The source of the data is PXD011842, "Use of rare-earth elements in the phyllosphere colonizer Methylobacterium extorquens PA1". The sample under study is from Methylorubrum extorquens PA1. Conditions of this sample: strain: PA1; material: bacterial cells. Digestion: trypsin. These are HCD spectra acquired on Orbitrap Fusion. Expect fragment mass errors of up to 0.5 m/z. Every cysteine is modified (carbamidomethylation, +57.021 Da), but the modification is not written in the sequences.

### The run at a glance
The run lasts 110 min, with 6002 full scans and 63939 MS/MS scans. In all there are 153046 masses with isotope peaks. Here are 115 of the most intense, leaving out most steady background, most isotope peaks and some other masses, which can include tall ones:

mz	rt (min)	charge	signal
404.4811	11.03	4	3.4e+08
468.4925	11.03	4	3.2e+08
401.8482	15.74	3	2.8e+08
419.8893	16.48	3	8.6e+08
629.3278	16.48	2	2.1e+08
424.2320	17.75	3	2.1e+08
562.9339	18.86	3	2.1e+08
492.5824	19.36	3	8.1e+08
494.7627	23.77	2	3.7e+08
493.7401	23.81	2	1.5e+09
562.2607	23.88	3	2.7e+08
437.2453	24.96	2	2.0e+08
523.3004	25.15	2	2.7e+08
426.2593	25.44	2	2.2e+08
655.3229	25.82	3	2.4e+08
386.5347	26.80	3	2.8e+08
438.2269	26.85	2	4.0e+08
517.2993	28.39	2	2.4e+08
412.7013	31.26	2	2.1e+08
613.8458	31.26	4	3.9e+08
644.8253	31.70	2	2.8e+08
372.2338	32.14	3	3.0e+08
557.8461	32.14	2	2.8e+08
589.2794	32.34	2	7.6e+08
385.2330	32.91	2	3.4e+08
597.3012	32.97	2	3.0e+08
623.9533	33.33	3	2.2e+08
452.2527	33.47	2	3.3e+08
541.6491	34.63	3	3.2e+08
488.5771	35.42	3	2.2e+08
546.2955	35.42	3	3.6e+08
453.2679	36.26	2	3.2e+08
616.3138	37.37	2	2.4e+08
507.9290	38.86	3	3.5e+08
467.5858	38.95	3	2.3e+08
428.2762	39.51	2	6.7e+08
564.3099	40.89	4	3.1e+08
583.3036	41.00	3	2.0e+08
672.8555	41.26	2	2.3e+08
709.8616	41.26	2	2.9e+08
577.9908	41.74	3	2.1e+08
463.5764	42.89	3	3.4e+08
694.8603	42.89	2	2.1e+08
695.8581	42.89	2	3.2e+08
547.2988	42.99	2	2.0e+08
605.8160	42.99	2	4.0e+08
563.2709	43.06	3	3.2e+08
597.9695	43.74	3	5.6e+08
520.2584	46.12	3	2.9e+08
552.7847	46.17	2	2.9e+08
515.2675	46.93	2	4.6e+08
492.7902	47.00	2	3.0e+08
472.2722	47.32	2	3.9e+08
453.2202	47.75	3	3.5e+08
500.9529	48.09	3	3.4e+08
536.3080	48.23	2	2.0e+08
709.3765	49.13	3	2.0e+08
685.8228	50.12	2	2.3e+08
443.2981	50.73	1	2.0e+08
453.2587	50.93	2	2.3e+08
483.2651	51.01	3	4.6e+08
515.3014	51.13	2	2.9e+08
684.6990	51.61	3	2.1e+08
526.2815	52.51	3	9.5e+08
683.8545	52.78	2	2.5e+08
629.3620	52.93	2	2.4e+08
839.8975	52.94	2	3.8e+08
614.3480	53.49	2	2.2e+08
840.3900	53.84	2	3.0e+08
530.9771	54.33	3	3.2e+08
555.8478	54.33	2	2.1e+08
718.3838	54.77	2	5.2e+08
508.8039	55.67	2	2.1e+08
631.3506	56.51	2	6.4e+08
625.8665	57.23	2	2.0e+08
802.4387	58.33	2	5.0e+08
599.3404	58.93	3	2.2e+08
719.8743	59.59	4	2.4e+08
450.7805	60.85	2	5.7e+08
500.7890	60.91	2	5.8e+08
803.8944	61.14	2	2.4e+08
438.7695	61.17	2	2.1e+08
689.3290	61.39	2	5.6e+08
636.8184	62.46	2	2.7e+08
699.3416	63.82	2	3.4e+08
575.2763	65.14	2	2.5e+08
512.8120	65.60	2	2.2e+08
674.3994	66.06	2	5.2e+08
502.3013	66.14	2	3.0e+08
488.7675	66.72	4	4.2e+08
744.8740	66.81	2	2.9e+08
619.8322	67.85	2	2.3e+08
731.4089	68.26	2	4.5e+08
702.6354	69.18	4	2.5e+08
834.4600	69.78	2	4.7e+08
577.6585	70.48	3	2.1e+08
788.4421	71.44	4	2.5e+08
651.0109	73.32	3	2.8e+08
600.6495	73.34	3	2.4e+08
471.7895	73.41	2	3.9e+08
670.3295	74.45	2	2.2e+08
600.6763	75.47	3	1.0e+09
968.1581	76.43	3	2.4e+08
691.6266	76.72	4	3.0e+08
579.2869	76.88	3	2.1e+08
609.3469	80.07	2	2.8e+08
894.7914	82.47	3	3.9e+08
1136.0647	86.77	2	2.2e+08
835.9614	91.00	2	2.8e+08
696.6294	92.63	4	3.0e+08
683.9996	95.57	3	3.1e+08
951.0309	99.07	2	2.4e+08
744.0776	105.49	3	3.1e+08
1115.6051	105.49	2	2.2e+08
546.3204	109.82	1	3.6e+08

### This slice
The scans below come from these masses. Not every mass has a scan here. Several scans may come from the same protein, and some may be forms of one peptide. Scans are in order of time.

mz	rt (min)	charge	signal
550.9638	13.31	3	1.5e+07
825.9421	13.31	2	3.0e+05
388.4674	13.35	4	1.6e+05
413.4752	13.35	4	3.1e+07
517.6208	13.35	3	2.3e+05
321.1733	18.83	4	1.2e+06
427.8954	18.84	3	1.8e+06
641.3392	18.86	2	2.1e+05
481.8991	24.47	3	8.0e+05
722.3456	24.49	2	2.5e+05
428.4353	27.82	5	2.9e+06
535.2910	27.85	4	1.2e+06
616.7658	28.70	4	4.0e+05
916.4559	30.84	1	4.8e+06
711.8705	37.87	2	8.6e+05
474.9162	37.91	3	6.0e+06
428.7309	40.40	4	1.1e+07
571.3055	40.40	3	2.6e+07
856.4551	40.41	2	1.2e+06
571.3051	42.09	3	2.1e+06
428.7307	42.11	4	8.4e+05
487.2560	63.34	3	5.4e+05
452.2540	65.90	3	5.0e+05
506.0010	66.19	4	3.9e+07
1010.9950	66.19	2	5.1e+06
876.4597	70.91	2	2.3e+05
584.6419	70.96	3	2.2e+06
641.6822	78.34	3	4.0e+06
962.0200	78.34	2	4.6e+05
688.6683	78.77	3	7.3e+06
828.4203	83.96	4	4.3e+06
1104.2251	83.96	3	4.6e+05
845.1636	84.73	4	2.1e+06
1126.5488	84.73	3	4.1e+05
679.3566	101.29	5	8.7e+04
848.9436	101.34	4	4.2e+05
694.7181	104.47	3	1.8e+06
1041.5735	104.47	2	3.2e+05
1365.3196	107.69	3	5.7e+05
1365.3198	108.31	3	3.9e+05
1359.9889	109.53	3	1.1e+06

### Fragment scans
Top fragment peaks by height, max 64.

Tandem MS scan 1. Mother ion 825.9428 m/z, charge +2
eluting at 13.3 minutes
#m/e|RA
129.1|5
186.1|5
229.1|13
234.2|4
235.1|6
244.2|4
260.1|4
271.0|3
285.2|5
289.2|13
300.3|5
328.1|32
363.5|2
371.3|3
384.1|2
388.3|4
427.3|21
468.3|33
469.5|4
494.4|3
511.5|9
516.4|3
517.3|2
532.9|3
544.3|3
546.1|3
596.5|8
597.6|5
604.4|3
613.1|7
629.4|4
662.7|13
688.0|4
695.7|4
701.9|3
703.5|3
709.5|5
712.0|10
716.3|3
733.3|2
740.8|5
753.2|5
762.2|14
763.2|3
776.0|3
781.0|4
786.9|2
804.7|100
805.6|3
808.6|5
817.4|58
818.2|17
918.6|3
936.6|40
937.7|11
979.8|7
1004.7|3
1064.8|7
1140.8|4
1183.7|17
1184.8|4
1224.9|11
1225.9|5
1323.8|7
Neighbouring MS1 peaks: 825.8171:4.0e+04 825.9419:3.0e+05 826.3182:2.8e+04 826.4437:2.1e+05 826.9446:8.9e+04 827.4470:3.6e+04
Peptide call: (+43.01)-GQVVCKPGSVKPHSK
Conf.: fairly confident, 85%
From: Elongation factor Tu (tuf, A0AAX3WDS1, Methylorubrum extorquens)
Assignments:
parent-18^2: 817.4
y9: 936.6
y4: 468.3
b3: 328.1
b4: 427.3
b11: 1183.7
y12^2: 662.7
b2: 229.1
y11: 1224.9
y9 M+1: 937.7
y13^2: 712.0
y5: 596.5
y11^2: 613.1
y10: 1064.8
y12: 1323.8
a3: 300.3
y11 M+1: 1225.9
y4 M+1: 469.5
b11 M+1: 1184.8
y2: 234.2
y14^2: 776.0
y3: 371.3
y9-18: 918.6
y10^2: 532.9

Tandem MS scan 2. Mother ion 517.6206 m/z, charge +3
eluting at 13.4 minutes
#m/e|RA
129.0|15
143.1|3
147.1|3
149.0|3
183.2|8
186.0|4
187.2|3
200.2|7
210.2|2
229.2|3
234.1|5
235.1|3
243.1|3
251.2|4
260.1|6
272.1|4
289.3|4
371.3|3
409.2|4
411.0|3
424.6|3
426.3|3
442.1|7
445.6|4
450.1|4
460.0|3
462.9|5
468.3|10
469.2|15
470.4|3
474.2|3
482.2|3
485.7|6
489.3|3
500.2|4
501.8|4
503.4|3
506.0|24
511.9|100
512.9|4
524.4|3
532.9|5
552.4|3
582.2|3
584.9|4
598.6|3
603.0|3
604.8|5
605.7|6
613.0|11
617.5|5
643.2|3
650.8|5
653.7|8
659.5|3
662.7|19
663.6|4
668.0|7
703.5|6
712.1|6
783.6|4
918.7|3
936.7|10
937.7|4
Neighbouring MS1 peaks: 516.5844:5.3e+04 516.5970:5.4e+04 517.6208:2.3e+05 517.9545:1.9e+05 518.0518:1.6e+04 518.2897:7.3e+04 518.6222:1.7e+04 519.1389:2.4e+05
Relative to scan 1, the neutral mass is about 100.03 Da lighter. Shared peaks include scan 1's y2, y3, y4, y9, y10^2, y11^2 and y12^2.
Peptide call: QVVCKPGSVKPHSK
Conf.: confident, 99%
From: Elongation factor Tu (tuf, A0AAX3WDS1, Methylorubrum extorquens)
Assignments:
parent-18^3: 511.9
y12^2: 662.7
y1-18: 129.0
y11^2: 613.0
y9: 936.7
y4: 468.3
a2: 200.2
y10^2: 532.9
y2: 234.1
y9 M+1: 937.7
y3: 371.3
y1: 147.1

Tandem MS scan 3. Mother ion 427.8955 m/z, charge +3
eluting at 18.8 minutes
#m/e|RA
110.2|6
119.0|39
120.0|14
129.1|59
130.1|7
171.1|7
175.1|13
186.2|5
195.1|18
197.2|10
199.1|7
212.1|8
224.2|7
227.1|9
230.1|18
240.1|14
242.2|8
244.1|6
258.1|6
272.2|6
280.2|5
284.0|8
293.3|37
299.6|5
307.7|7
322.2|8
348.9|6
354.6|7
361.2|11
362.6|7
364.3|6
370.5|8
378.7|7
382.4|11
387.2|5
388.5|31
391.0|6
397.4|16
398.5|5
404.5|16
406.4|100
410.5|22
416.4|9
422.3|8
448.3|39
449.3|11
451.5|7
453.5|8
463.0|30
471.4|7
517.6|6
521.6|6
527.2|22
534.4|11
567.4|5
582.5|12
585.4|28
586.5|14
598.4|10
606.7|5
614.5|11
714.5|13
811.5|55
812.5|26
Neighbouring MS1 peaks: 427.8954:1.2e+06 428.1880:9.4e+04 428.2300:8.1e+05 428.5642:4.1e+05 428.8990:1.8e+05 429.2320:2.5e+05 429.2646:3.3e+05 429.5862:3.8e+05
Peptide call: TQKLPEHSWR
Conf.: confident, 99%
From: Putative methyltransferase (TK0001_6085, A0A2N9AZ92, Methylorubrum extorquens)
Assignments:
y6^2: 406.4
y6: 811.5
y3: 448.3
y4^2: 293.3
y7^2: 463.0
y4: 585.4
y6 M+1: 812.5
y8^2: 527.2
b2: 230.1
y6-18^2: 397.4
y4 M+1: 586.5
y1: 175.1
y5: 714.5
y2: 361.2
y3 M+1: 449.3
b2-18: 212.1
b4: 471.4
immonium H: 110.2
y4-18: 567.4

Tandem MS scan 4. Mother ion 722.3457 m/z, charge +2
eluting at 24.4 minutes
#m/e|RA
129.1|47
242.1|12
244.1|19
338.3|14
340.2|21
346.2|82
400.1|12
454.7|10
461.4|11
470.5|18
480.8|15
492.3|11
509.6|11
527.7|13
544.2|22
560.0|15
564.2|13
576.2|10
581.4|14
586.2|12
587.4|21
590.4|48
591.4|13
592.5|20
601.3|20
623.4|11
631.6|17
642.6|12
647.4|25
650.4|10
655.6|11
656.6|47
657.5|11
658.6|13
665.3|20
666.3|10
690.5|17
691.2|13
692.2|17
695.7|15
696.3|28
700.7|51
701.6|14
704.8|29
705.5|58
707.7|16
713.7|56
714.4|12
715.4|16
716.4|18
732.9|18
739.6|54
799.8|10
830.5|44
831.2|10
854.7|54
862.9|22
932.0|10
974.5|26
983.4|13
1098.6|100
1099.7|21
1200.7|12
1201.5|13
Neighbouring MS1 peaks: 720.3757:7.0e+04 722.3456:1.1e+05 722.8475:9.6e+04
Peptide call: SRLIGPDDEDGRGG
Conf.: confident, 99%
From: Type II toxin-antitoxin system ParD family antitoxin (KEC54_26505, A0AAX3WGM7, Methylorubrum extorquens)
Assignments:
b10: 1098.6
y4: 346.2
y7: 705.5
parent-18^2: 713.7
b8: 854.7
b7: 739.6
y6: 590.4
b12^2: 656.6
y10: 974.5
b10 M+1: 1099.7
b2: 244.1
b4: 470.5
b5: 527.7
y6 M+1: 591.4
y12: 1200.7
b5-18: 509.6
y5: 461.4

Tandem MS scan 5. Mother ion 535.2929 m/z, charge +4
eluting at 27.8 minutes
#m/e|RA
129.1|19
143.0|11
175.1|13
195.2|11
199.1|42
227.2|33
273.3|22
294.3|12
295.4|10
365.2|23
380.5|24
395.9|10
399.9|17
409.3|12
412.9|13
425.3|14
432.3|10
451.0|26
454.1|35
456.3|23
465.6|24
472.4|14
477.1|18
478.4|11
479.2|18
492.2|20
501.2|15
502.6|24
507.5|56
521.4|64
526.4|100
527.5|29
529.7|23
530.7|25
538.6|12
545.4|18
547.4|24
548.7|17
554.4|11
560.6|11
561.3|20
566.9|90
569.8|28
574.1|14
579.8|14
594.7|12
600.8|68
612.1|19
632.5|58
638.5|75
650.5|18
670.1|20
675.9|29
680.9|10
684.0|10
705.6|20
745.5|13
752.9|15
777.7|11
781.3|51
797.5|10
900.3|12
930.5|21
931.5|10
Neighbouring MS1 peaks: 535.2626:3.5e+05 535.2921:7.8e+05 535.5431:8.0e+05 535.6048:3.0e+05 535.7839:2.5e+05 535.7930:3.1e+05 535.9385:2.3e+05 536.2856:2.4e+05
Peptide call: ILLTHGHIDHAGGAAELKER
Conf.: confident, 99%
From: Uncharacterized protein (BK022_23085, A0A1S1P4N7, Methylorubrum extorquens)
Assignments:
y16^3: 566.9
y15^2: 781.3
a2: 199.1
b2: 227.2
y9: 930.5
y4: 545.4
y10^2 or b9^2: 501.2
y6: 745.5
y1: 175.1
y17^2: 900.3
y13^2: 684.0
b16^2: 797.5
y9 M+1: 931.5
y3: 432.3

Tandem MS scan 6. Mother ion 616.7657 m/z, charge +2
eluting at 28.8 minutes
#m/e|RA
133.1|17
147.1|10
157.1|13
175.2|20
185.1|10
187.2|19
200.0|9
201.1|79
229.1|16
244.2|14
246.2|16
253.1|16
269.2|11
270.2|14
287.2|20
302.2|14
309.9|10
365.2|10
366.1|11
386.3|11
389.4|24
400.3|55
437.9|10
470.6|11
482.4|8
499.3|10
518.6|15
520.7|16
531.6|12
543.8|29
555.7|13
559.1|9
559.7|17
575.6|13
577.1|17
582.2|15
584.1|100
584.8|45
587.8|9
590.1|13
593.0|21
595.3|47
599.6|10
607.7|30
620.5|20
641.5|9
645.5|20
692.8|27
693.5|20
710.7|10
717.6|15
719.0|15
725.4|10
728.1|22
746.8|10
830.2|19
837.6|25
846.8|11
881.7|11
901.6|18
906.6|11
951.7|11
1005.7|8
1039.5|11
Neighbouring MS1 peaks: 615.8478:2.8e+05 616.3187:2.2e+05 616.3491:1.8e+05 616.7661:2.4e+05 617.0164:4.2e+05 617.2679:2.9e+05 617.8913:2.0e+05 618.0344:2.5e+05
Peptide call: not identified

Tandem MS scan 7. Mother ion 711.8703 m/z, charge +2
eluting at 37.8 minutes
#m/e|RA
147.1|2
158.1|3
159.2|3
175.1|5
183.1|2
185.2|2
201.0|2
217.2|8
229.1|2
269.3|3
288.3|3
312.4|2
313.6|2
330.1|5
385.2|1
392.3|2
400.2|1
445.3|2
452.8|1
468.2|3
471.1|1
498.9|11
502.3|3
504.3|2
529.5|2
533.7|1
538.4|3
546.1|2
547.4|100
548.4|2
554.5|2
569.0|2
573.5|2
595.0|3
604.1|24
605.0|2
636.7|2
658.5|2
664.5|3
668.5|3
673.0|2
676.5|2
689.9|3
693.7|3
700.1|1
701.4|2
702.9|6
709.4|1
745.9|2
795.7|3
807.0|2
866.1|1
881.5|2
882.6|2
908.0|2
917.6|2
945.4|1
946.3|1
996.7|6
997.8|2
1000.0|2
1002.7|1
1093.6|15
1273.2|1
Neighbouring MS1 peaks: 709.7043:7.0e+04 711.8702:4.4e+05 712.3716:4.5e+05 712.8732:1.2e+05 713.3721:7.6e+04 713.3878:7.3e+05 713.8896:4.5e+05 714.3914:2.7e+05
Peptide call: TDLPGGSHEQLIR
Conf.: confident, 99%
From: Uncharacterized protein (BK022_23085, A0A1S1P4N7, Methylorubrum extorquens)
Assignments:
y10^2: 547.4
y11^2: 604.1
y10: 1093.6
y9^2: 498.9
b2: 217.2
y9: 996.7
parent-18^2: 702.9
y1: 175.1
b3: 330.1
y6: 795.7
y10-18^2: 538.4
y11-18^2: 595.0
y1-17: 158.1
y2: 288.3
y4: 529.5
b3-18: 312.4
y5: 658.5
y9 M+1: 997.8

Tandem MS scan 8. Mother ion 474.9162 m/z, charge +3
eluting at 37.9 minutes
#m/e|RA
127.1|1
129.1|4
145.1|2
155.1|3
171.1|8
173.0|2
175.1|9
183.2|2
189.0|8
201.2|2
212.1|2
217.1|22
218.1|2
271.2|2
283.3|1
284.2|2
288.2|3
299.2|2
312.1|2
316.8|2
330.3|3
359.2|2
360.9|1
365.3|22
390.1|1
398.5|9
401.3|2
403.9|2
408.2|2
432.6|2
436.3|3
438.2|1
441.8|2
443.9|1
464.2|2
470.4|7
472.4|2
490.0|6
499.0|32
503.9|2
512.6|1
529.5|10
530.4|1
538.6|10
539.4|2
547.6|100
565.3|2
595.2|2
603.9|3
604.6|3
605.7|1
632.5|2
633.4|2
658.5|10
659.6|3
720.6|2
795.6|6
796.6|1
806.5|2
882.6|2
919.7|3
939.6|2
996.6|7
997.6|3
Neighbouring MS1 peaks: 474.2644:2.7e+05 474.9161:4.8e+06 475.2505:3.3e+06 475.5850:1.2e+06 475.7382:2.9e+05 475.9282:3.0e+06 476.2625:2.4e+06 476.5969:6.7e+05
Same neutral mass as scan 7, in a different charge state and at about the same time. Recurring here: scan 7's y2, y4, y5, y6, y9, y9^2, y10^2 and y11^2.
Peptide call: TDLPGGSHEQLIR
Conf.: confident, 99%
From: Uncharacterized protein (BK022_23085, A0A1S1P4N7, Methylorubrum extorquens)
Assignments:
y10^2: 547.6
y9^2: 499.0
y10^3: 365.3
b2: 217.1
y4: 529.5
y5: 658.5
y10-18^2: 538.6
y6^2: 398.5
y1: 175.1
a2: 189.0
y8^2: 470.4
y9: 996.6
y9-18^2: 490.0
y6: 795.6
y2: 288.2
y11^2: 603.9
y5 M+1: 659.6
y9 M+1: 997.6
b3: 330.3
y3: 401.3
y7^2: 441.8
y3^2: 201.2
y4 M+1: 530.4
y6 M+1: 796.6

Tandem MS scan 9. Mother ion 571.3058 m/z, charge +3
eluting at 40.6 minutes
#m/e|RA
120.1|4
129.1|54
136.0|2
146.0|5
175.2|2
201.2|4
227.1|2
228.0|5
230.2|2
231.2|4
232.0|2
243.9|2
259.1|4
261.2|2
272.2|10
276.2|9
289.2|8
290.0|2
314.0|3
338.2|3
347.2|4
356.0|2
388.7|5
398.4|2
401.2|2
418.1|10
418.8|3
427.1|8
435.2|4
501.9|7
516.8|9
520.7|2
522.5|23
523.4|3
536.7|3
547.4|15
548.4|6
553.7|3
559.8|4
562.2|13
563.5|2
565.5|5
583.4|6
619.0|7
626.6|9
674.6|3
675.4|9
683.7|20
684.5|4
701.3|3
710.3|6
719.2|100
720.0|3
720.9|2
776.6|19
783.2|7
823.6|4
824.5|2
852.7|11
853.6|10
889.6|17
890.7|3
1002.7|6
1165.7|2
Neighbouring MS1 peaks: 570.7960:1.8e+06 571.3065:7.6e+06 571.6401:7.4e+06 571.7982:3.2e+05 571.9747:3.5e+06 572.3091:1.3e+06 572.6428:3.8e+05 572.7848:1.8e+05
Peptide call: FKAEAYILTKEEGGR
Conf.: confident, 99%
From: Elongation factor Tu (tuf, A0AAX3WDS1, Methylorubrum extorquens)
Assignments:
y13^2: 719.2
y14^3: 522.5
y12^2: 683.7
y7: 776.6
y8: 889.6
y5 or b5: 547.4
y4: 418.1
y3-17: 272.2
y6: 675.4
b2: 276.2
y3: 289.2
y14^2: 783.2
y11^2: 619.0
y9^2: 501.9
y9: 1002.7
b6: 710.3
b3: 347.2
b7: 823.6
y8 M+1: 890.7
immonium Y: 136.0
y1: 175.2
b7 M+1: 824.5

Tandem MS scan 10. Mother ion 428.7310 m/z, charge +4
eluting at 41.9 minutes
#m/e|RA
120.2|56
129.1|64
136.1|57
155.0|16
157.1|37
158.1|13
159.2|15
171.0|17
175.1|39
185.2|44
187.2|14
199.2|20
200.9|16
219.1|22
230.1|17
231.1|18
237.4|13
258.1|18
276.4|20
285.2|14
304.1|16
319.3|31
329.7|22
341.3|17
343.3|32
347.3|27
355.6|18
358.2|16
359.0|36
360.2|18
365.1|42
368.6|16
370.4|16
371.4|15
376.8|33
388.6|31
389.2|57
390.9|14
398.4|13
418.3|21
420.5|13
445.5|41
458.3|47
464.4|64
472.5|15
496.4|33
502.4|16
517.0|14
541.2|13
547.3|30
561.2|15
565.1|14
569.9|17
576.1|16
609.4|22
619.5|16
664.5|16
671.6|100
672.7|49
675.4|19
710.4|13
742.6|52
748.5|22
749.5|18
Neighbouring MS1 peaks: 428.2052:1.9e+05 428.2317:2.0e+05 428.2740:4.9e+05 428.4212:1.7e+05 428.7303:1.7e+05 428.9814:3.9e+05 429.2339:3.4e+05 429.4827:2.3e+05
The same neutral mass as scan 9, in a different charge state. Recurring here: that scan's b3, b6, y1, y4 and y6.
Peptide call: FKAEAYILTKEEGGR
Conf.: confident, 99%
From: Elongation factor Tu (tuf, A0AAX3WDS1, Methylorubrum extorquens)
Assignments:
immonium Y: 136.1
immonium F: 120.2
b4-18: 458.3
y8^2: 445.5
y1: 175.1
y1-18: 157.1
a3: 319.3
y7^2: 388.6
y5 or b5: 547.3
b3: 347.3
y4: 418.3
y6: 675.4
b2-18: 258.1
b6: 710.4

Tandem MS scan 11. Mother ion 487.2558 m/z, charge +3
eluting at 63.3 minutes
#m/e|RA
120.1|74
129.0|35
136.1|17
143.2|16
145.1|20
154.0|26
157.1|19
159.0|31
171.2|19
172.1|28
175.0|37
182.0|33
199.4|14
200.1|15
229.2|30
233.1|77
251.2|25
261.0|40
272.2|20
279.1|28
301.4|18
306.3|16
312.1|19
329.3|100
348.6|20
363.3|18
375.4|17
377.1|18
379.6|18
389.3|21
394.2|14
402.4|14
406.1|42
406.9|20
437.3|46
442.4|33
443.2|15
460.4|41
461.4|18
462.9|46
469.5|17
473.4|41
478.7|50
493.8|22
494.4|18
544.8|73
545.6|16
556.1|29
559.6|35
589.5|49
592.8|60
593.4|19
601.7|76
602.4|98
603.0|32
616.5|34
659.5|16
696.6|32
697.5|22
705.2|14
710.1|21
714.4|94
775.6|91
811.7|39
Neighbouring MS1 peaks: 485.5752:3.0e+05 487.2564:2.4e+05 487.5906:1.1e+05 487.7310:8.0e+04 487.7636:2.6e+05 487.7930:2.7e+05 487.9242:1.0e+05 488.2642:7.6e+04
Peptide call: SGLDYLDHVAITR
Conf.: confident, 99%
From: tRNA (cytidine(34)-2'-O)-methyltransferase (trmL, A0AAX3WKF7, Methylorubrum extorquens)
Assignments:
y6^3: 233.1
y9^2: 544.8
y8^2: 462.9
y4: 460.4
y7: 811.7
y5: 559.6
y6: 696.6
y3: 389.3
b2: 145.1

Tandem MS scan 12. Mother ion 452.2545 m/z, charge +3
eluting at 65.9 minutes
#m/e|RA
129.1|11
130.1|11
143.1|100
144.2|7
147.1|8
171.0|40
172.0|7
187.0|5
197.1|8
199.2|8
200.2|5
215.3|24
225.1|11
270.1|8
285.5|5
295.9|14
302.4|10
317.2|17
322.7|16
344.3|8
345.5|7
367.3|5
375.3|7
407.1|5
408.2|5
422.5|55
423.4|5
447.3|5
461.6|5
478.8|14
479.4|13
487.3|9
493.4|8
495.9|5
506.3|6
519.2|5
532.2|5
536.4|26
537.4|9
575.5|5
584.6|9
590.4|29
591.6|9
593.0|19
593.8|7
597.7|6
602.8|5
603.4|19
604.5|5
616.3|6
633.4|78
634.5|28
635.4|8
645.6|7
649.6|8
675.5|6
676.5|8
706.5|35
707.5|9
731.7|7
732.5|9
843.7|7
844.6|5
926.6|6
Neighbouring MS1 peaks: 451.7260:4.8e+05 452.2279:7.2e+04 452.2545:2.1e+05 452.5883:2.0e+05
Peptide call: GLIDLHGGGFQLK
Conf.: confident, 99%
From: histidine kinase (KEC54_04560, A0A2N9AX40, Methylorubrum extorquens)
Assignments:
a2: 143.1
y8^2: 422.5
b2: 171.0
y7 or b7: 706.5
y10^2: 536.4
y11^2: 593.0
y9^2: 478.8
y1-17: 130.1
y1-18: 129.1
y1: 147.1
y8: 843.7

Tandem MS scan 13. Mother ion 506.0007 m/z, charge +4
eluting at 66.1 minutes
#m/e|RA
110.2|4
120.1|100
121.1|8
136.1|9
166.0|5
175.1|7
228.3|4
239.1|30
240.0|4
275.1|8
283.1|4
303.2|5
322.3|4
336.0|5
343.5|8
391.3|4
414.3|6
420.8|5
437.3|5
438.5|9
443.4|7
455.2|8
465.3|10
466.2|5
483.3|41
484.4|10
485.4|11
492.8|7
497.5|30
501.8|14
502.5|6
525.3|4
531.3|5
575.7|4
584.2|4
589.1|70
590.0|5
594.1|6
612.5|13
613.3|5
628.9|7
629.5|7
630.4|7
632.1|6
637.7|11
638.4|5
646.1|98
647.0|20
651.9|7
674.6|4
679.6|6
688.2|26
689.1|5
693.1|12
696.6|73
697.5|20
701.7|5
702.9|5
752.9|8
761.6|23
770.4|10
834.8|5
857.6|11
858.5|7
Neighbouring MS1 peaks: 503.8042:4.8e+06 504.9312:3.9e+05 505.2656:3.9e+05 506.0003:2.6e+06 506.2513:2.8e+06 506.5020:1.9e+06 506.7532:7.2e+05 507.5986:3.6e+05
Peptide call: HTPFFTNYRPQFYFR
Conf.: confident, 99%
From: Elongation factor Tu (tuf, A0AAX3WDS1, Methylorubrum extorquens)
Assignments:
immonium F: 120.1
y9^2: 646.1
y10^2: 696.6
y8^2: 589.1
b4: 483.3
b2: 239.1
parent-18^4: 501.8
b5-18: 612.5
y3: 485.4
y6: 857.6
b4-18: 465.3
b4 M+1: 484.4
immonium Y: 136.1
b5: 630.4
y1: 175.1
y6 M+1: 858.5
b5-18 M+1: 613.3
y2: 322.3

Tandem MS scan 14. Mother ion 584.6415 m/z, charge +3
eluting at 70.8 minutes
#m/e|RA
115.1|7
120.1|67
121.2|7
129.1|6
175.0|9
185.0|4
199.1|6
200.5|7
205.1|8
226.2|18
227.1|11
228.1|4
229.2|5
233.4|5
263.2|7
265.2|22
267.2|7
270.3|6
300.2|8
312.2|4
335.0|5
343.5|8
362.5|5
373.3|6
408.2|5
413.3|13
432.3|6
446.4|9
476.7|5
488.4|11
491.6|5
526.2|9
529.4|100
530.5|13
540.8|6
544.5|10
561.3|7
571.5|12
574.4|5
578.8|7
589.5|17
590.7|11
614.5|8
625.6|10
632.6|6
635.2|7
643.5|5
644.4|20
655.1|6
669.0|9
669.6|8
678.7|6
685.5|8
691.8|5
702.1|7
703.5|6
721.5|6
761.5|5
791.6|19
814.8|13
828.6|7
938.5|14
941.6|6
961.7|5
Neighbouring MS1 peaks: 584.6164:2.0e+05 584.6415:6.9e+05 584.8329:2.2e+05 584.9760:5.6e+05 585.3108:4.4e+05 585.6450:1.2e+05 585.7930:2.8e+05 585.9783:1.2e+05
Peptide call: KVLFTPQFFDPQER
Conf.: confident, 99%
From: Putative methyltransferase (TK0001_6085, A0A2N9AZ92, Methylorubrum extorquens)
Assignments:
y4: 529.4
immonium F: 120.1
y4^2: 265.2
y5: 644.4
y6: 791.6
b5: 589.5
y7: 938.5
y4 M+1: 530.5
b5-18: 571.5
b4: 488.4
y3: 432.3
b8: 961.7

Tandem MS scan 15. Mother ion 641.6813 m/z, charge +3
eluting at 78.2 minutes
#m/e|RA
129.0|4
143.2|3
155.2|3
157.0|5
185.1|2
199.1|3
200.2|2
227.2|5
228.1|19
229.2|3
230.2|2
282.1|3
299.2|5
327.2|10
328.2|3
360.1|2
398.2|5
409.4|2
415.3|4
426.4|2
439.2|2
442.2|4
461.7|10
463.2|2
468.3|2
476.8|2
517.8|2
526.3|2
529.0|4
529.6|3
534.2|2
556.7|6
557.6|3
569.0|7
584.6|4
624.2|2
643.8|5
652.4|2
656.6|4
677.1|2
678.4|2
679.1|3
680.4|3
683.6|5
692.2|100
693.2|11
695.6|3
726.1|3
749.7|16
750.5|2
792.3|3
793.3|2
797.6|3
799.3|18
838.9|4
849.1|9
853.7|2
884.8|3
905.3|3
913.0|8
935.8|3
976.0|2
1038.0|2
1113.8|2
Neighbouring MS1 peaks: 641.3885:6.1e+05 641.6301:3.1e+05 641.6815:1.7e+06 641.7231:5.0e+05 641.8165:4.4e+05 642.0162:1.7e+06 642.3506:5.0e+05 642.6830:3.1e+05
Peptide call: VGAVVDPGGDLDRIEAAIR
Conf.: confident, 99%
From: Uncharacterized protein (BK022_23085, A0A1S1P4N7, Methylorubrum extorquens)
Assignments:
y13^2: 692.2
b3: 228.1
y15^2: 799.3
y14^2: 749.7
b4: 327.2
y13^3: 461.7
y18^2: 913.0
a2: 129.0
y9^2: 529.0
b5: 426.4

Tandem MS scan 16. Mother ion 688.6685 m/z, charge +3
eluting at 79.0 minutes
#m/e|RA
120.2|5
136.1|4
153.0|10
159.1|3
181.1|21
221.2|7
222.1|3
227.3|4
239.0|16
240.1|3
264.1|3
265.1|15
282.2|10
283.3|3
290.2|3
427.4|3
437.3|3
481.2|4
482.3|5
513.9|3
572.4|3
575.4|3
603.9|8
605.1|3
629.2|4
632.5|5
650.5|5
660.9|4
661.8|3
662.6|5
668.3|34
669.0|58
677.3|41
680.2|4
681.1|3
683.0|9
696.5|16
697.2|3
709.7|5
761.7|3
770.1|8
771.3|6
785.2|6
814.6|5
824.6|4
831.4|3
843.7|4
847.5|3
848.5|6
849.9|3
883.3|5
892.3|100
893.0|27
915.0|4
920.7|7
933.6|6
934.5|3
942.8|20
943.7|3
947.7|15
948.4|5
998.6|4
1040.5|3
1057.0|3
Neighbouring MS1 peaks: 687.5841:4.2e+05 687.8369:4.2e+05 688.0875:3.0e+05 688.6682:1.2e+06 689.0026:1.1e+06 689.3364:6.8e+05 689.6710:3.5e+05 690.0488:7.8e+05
Peptide call: (+43.01)-HTPFFTNYRPQFYFR
Conf.: fairly confident, 85%
From: Elongation factor Tu (tuf, A0AAX3WDS1, Methylorubrum extorquens)
Assignments:
y13^2: 892.3
b1: 181.1
y14^2: 942.8
y10^2: 696.5
b2-17: 265.1
b2: 282.2
a1: 153.0
parent-18^3: 683.0
y11^2: 770.1
immonium F: 120.2
y4: 632.5
immonium Y: 136.1

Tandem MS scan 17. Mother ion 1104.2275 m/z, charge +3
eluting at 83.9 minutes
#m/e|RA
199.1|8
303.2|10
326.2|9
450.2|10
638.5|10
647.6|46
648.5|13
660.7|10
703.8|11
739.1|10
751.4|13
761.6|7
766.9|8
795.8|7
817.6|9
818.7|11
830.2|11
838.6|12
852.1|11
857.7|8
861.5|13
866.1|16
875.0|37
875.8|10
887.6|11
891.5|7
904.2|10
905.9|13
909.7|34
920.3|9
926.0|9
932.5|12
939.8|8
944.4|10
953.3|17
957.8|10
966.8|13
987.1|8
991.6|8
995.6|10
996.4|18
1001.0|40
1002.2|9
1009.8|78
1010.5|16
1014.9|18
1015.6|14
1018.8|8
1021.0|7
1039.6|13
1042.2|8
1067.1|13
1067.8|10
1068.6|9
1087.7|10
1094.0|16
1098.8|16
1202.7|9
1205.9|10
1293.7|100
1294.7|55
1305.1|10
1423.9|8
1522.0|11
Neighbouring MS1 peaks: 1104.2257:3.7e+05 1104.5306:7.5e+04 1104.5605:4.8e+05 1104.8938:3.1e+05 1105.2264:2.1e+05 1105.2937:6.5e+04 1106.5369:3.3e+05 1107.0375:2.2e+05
Peptide call: LGVPVEGPHEADKFLLDSLPETGASYGIDGAR
Conf.: fairly confident, 90%
From: Uncharacterized protein (BK022_23085, A0A1S1P4N7, Methylorubrum extorquens)
Assignments:
y13: 1293.7
b19^2: 1009.8
y13 M+1: 1294.7
y13^2: 647.6
b17^2 or y9: 909.7
y29^3: 1014.9
b18^2: 953.3
b10: 1015.6
y17^2: 861.5
y7: 751.4
y10: 966.8
y8: 838.6
y25^3: 887.6
b16^2: 852.1
y3: 303.2
y11: 1067.8
b14^2: 739.1
y19^2: 991.6
y9-18: 891.5

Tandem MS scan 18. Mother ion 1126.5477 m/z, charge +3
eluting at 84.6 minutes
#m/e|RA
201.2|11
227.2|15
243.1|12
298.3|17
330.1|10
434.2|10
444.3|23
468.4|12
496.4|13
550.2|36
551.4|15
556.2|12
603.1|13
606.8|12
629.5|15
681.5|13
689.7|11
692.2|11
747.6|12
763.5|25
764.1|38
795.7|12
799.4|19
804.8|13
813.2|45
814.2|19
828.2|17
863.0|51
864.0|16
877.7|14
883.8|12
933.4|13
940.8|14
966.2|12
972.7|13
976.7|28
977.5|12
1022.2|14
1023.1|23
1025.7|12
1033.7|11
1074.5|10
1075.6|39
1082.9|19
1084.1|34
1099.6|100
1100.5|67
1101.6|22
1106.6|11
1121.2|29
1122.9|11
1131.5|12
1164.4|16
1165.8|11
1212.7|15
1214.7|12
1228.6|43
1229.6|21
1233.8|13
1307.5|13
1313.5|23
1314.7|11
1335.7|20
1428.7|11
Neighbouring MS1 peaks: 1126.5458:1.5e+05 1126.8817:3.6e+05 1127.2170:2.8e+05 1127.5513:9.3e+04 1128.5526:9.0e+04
Peptide call: VEDALSAARDEAPEAVVLDITLPDGSGHDVCR
Conf.: fairly confident, 90%
From: Response regulator (mxbM, Q49121, Methylorubrum extorquens)
Assignments:
y10: 1099.6
y10 M+1: 1100.5
b16^2: 813.2
b12: 1228.6
y20^2: 1075.6
y10^2: 550.2
b19^2: 976.7
b15^2: 763.5
y12: 1313.5
y8^2: 444.3
b12 M+1: 1229.6
y15^2: 828.2
y11: 1212.7
y16^2: 877.7
y11^2: 606.8
y12 M+1: 1314.7
a2: 201.2
y3: 434.2

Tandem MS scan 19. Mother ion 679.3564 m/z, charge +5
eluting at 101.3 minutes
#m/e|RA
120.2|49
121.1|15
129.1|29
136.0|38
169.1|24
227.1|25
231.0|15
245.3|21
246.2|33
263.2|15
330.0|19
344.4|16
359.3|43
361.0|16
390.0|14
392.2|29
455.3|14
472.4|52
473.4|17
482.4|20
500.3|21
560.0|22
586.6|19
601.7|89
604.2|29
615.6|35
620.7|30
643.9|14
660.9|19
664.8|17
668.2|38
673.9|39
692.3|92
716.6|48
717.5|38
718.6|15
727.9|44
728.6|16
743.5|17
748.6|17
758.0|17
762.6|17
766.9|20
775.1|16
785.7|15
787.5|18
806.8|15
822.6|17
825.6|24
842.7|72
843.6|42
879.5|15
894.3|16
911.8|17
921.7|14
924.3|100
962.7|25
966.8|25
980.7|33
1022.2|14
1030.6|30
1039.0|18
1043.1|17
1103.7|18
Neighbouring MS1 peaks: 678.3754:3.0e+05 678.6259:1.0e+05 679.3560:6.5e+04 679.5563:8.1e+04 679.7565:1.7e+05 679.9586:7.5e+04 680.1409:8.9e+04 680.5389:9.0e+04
Peptide call: DEVRDRAEGLALGADDYIVKPFVFDELLAR
Conf.: confident, 99%
From: Response regulator (mxbM, Q49121, Methylorubrum extorquens)
Assignments:
b17^2: 924.3
b13^2: 692.3
y5: 601.7
b16^2 or b7: 842.7
y4: 472.4
immonium F: 120.2
y6: 716.6
y3: 359.3
immonium Y: 136.0
y11^2: 668.2
b5: 615.6
y2: 246.2
b18^2: 980.7
y10^2: 604.2
y8: 962.7
b2-18: 227.1
b2: 245.3
b4: 500.3
a6: 743.5
y4 M+1: 473.4
b3: 344.4

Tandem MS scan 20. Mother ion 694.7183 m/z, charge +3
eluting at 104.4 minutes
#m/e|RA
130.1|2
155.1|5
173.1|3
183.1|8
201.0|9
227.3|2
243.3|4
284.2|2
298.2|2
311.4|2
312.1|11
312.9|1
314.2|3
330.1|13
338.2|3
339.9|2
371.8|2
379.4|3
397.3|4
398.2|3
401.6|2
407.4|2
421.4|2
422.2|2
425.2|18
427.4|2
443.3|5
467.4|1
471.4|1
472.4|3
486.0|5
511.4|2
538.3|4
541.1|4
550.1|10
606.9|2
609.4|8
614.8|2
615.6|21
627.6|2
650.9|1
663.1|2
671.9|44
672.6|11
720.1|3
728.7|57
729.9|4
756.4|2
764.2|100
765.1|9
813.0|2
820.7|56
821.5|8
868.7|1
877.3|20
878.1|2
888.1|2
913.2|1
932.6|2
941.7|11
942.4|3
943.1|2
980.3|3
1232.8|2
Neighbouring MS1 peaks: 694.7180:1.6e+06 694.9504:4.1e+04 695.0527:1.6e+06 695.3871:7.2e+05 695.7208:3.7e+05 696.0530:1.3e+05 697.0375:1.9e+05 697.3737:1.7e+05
Peptide call: EAELLALLMQEVNRPISR
Conf.: confident, 99%
From: Response regulator (mxbM, Q49121, Methylorubrum extorquens)
Assignments:
y13^2: 764.2
y12^2: 728.7
y14^2: 820.7
y11^2: 671.9
y10^2: 615.6
y15^2: 877.3
b4-18: 425.2
b3: 330.1
b3-18: 312.1
y16^2: 941.7
y9^2: 550.1
b2: 201.0
b2-18: 183.1
b6-18: 609.4
b4: 443.3
b5-18: 538.3
a2: 173.1
y4: 472.4
y6^2: 371.8
y16-18^2: 932.6

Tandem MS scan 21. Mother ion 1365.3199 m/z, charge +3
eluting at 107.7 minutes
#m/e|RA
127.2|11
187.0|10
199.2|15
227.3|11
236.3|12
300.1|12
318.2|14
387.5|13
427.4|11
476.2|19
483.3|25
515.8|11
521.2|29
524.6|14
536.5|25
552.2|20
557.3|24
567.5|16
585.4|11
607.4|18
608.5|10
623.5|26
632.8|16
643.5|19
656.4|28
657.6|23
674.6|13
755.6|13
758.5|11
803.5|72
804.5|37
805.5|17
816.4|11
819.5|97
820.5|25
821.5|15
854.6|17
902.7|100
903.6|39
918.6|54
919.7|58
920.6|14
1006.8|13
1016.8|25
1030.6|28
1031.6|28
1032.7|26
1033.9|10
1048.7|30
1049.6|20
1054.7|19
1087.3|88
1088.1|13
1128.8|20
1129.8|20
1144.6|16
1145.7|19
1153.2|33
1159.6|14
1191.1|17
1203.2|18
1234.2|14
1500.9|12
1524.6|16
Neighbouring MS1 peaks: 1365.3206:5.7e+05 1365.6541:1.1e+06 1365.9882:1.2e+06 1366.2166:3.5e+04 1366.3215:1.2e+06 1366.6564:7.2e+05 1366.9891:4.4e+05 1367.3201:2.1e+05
Peptide call: TTDVTGVCTLPEGTEMVMPGDNVTMDVVLIVPVAM(+15.99)EEK
Conf.: leaning, 80%
From: Elongation factor Tu (tuf, A0AAX3WDS1, Methylorubrum extorquens), if the peptide is right
Assignments:
y7: 819.5
y8: 918.6
b10: 1048.7
y9: 1031.6
b7-18: 656.4
y5: 623.5
y7 M+1: 820.5
b6-18: 557.3
b10 M+1: 1049.6
y4: 552.2
b11: 1145.7
b23^2: 1203.2
y10 or b22-18^2: 1144.6
b3: 318.2
b7: 674.6
b8-18: 816.4

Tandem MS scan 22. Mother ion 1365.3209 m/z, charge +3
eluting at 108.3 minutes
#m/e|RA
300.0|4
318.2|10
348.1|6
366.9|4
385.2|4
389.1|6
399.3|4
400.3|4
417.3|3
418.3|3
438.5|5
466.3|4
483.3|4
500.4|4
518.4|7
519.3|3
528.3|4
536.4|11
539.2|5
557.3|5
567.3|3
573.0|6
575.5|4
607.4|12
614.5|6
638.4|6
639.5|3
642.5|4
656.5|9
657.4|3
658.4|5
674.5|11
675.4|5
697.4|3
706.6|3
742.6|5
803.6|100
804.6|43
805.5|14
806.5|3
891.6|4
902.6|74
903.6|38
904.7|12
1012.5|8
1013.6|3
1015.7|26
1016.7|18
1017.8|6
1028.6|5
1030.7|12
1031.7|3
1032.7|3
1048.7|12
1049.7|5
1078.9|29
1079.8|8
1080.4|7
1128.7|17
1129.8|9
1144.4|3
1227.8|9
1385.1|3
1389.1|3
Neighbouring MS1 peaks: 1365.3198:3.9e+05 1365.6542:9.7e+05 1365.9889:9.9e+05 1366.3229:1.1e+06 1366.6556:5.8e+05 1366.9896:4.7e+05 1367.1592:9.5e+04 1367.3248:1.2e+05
Peptide call: TTDVTGVCTLPEGTEM(+15.99)VMPGDNVTMDVVLIVPVAMEEK
Conf.: tentative, 50%
Alternatives: TTDVTGVCTLPEGTEMVM(+15.99)PGDNVTMDVVLIVPVAMEEK [doubtful, 30%]; TTDVTGVCTLPEGTEMVMPGDNVTM(+15.99)DVVLIVPVAMEEK [doubtful, 5%]
The fragments leave the site open.
From: Elongation factor Tu (tuf, A0AAX3WDS1, Methylorubrum extorquens)
Assignments (top candidate):
y7: 803.6
y8: 902.6
y7 M+1: 804.6
y8 M+1: 903.6
y20^2: 1078.9
y9: 1015.7
y9 M+1: 1016.7
y10: 1128.7
y5: 607.4
b10: 1048.7
b7: 674.5
y4: 536.4
b3: 318.2
b7-18: 656.5
y11: 1227.8
y10 M+1: 1129.8
y11^2: 614.5
b6-18: 557.3
b10 M+1: 1049.7
b7 M+1: 675.4
b4-18: 399.3
b5-18: 500.4
b6: 575.5
b4: 417.3
b7-18 M+1: 657.4

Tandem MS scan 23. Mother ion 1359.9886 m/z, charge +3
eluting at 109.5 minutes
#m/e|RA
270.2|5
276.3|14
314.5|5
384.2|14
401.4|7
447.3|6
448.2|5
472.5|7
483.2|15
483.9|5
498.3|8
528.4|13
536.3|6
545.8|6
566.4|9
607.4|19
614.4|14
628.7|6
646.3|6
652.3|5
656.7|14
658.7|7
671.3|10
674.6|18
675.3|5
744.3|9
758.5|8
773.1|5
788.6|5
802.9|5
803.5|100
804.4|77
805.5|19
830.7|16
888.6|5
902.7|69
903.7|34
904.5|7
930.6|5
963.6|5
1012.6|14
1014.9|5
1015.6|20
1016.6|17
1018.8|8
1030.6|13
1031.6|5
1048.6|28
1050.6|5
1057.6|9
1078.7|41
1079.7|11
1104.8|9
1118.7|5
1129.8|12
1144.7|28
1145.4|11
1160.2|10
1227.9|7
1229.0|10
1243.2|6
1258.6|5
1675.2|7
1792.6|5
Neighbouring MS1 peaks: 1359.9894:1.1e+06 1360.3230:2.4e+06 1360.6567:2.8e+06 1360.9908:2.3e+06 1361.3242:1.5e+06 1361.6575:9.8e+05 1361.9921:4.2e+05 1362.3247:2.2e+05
Peptide call: TTDVTGVCTLPEGTEMVMPGDNVTMDVVLIVPVAMEEK
Conf.: fairly confident, 90%
From: Elongation factor Tu (tuf, A0AAX3WDS1, Methylorubrum extorquens)
Assignments:
y7: 803.5
y8: 902.7
y20^2: 1078.7
y8 M+1: 903.7
b10: 1048.6
y9: 1015.6
y5: 607.4
y2: 276.3
y11^2: 614.4
y11: 1227.9
y4: 536.3

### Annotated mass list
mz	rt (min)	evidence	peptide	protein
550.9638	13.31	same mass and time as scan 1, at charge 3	(+43.01)-GQVVCKPGSVKPHSK	tuf
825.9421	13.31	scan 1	(+43.01)-GQVVCKPGSVKPHSK	tuf
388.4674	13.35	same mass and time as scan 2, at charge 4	QVVCKPGSVKPHSK	tuf
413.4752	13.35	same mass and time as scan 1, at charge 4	(+43.01)-GQVVCKPGSVKPHSK	tuf
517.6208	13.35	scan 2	QVVCKPGSVKPHSK	tuf
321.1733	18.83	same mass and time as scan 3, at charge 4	TQKLPEHSWR	Putative methyltransferase (A0A2N9AZ92)
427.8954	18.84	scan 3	TQKLPEHSWR	Putative methyltransferase (A0A2N9AZ92)
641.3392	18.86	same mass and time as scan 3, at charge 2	TQKLPEHSWR	Putative methyltransferase (A0A2N9AZ92)
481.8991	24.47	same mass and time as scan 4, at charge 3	SRLIGPDDEDGRGG	Type II toxin-antitoxin system ParD family antitoxin (A0AAX3WGM7)
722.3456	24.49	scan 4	SRLIGPDDEDGRGG	Type II toxin-antitoxin system ParD family antitoxin (A0AAX3WGM7)
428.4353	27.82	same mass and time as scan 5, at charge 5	ILLTHGHIDHAGGAAELKER	Uncharacterized protein (A0A1S1P4N7)
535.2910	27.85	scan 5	ILLTHGHIDHAGGAAELKER	Uncharacterized protein (A0A1S1P4N7)
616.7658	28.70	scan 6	unassigned	-
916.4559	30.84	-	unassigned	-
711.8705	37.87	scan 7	TDLPGGSHEQLIR	Uncharacterized protein (A0A1S1P4N7)
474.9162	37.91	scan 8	TDLPGGSHEQLIR	Uncharacterized protein (A0A1S1P4N7)
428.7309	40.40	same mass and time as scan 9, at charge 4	FKAEAYILTKEEGGR	tuf
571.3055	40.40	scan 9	FKAEAYILTKEEGGR	tuf
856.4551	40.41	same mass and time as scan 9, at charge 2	FKAEAYILTKEEGGR	tuf
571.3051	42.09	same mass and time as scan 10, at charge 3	FKAEAYILTKEEGGR	tuf
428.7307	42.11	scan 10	FKAEAYILTKEEGGR	tuf
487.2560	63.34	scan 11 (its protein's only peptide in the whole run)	SGLDYLDHVAITR	trmL (rests on one peptide)
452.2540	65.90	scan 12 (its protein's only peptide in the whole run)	GLIDLHGGGFQLK	histidine kinase (A0A2N9AX40) (rests on one peptide)
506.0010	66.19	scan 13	HTPFFTNYRPQFYFR	tuf
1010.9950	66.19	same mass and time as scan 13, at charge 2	HTPFFTNYRPQFYFR	tuf
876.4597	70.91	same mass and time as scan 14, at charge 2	KVLFTPQFFDPQER	Putative methyltransferase (A0A2N9AZ92)
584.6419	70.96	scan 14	KVLFTPQFFDPQER	Putative methyltransferase (A0A2N9AZ92)
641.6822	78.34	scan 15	VGAVVDPGGDLDRIEAAIR	Uncharacterized protein (A0A1S1P4N7)
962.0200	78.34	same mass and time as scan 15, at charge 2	VGAVVDPGGDLDRIEAAIR	Uncharacterized protein (A0A1S1P4N7)
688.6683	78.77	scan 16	(+43.01)-HTPFFTNYRPQFYFR	tuf
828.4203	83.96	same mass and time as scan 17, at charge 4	LGVPVEGPHEADKFLLDSLPETGASYGIDGAR	Uncharacterized protein (A0A1S1P4N7)
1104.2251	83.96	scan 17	LGVPVEGPHEADKFLLDSLPETGASYGIDGAR	Uncharacterized protein (A0A1S1P4N7)
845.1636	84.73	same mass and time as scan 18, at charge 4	VEDALSAARDEAPEAVVLDITLPDGSGHDVCR	mxbM
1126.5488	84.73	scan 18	VEDALSAARDEAPEAVVLDITLPDGSGHDVCR	mxbM
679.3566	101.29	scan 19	DEVRDRAEGLALGADDYIVKPFVFDELLAR	mxbM
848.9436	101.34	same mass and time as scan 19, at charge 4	DEVRDRAEGLALGADDYIVKPFVFDELLAR	mxbM
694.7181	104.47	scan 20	EAELLALLMQEVNRPISR	mxbM
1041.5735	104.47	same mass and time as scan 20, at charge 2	EAELLALLMQEVNRPISR	mxbM
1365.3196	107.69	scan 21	TTDVTGVCTLPEGTEMVMPGDNVTMDVVLIVPVAM(+15.99)EEK (uncertain)	tuf, if the peptide is right
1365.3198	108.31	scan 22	TTDVTGVCTLPEGTEM(+15.99)VMPGDNVTMDVVLIVPVAMEEK (site uncertain)	tuf
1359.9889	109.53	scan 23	TTDVTGVCTLPEGTEMVMPGDNVTMDVVLIVPVAMEEK	tuf

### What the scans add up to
- Scans 1, 2, 9, 10, 13, 16, 22 and 23: 5 peptides of Elongation factor Tu (tuf, A0AAX3WDS1, Methylorubrum extorquens). These scans cover residues 292-374 of its 396 residues. Scan 21 may belong here too.
- Scans 3 and 14: 2 peptides of Putative methyltransferase (TK0001_6085, A0A2N9AZ92, Methylorubrum extorquens). These scans cover residues 68-77 and 119-132 of its 326 residues.
- Scans 5, 7, 8, 15 and 17: 4 peptides of Uncharacterized protein (BK022_23085, A0A1S1P4N7, Methylorubrum extorquens). These scans cover residues 29-47, 56-107 and 165-177 of its 214 residues.
- Scans 18, 19 and 20: 3 peptides of Response regulator (mxbM, Q49121, Methylorubrum extorquens). These scans cover residues 35-66, 84-113 and 158-175 of its 235 residues.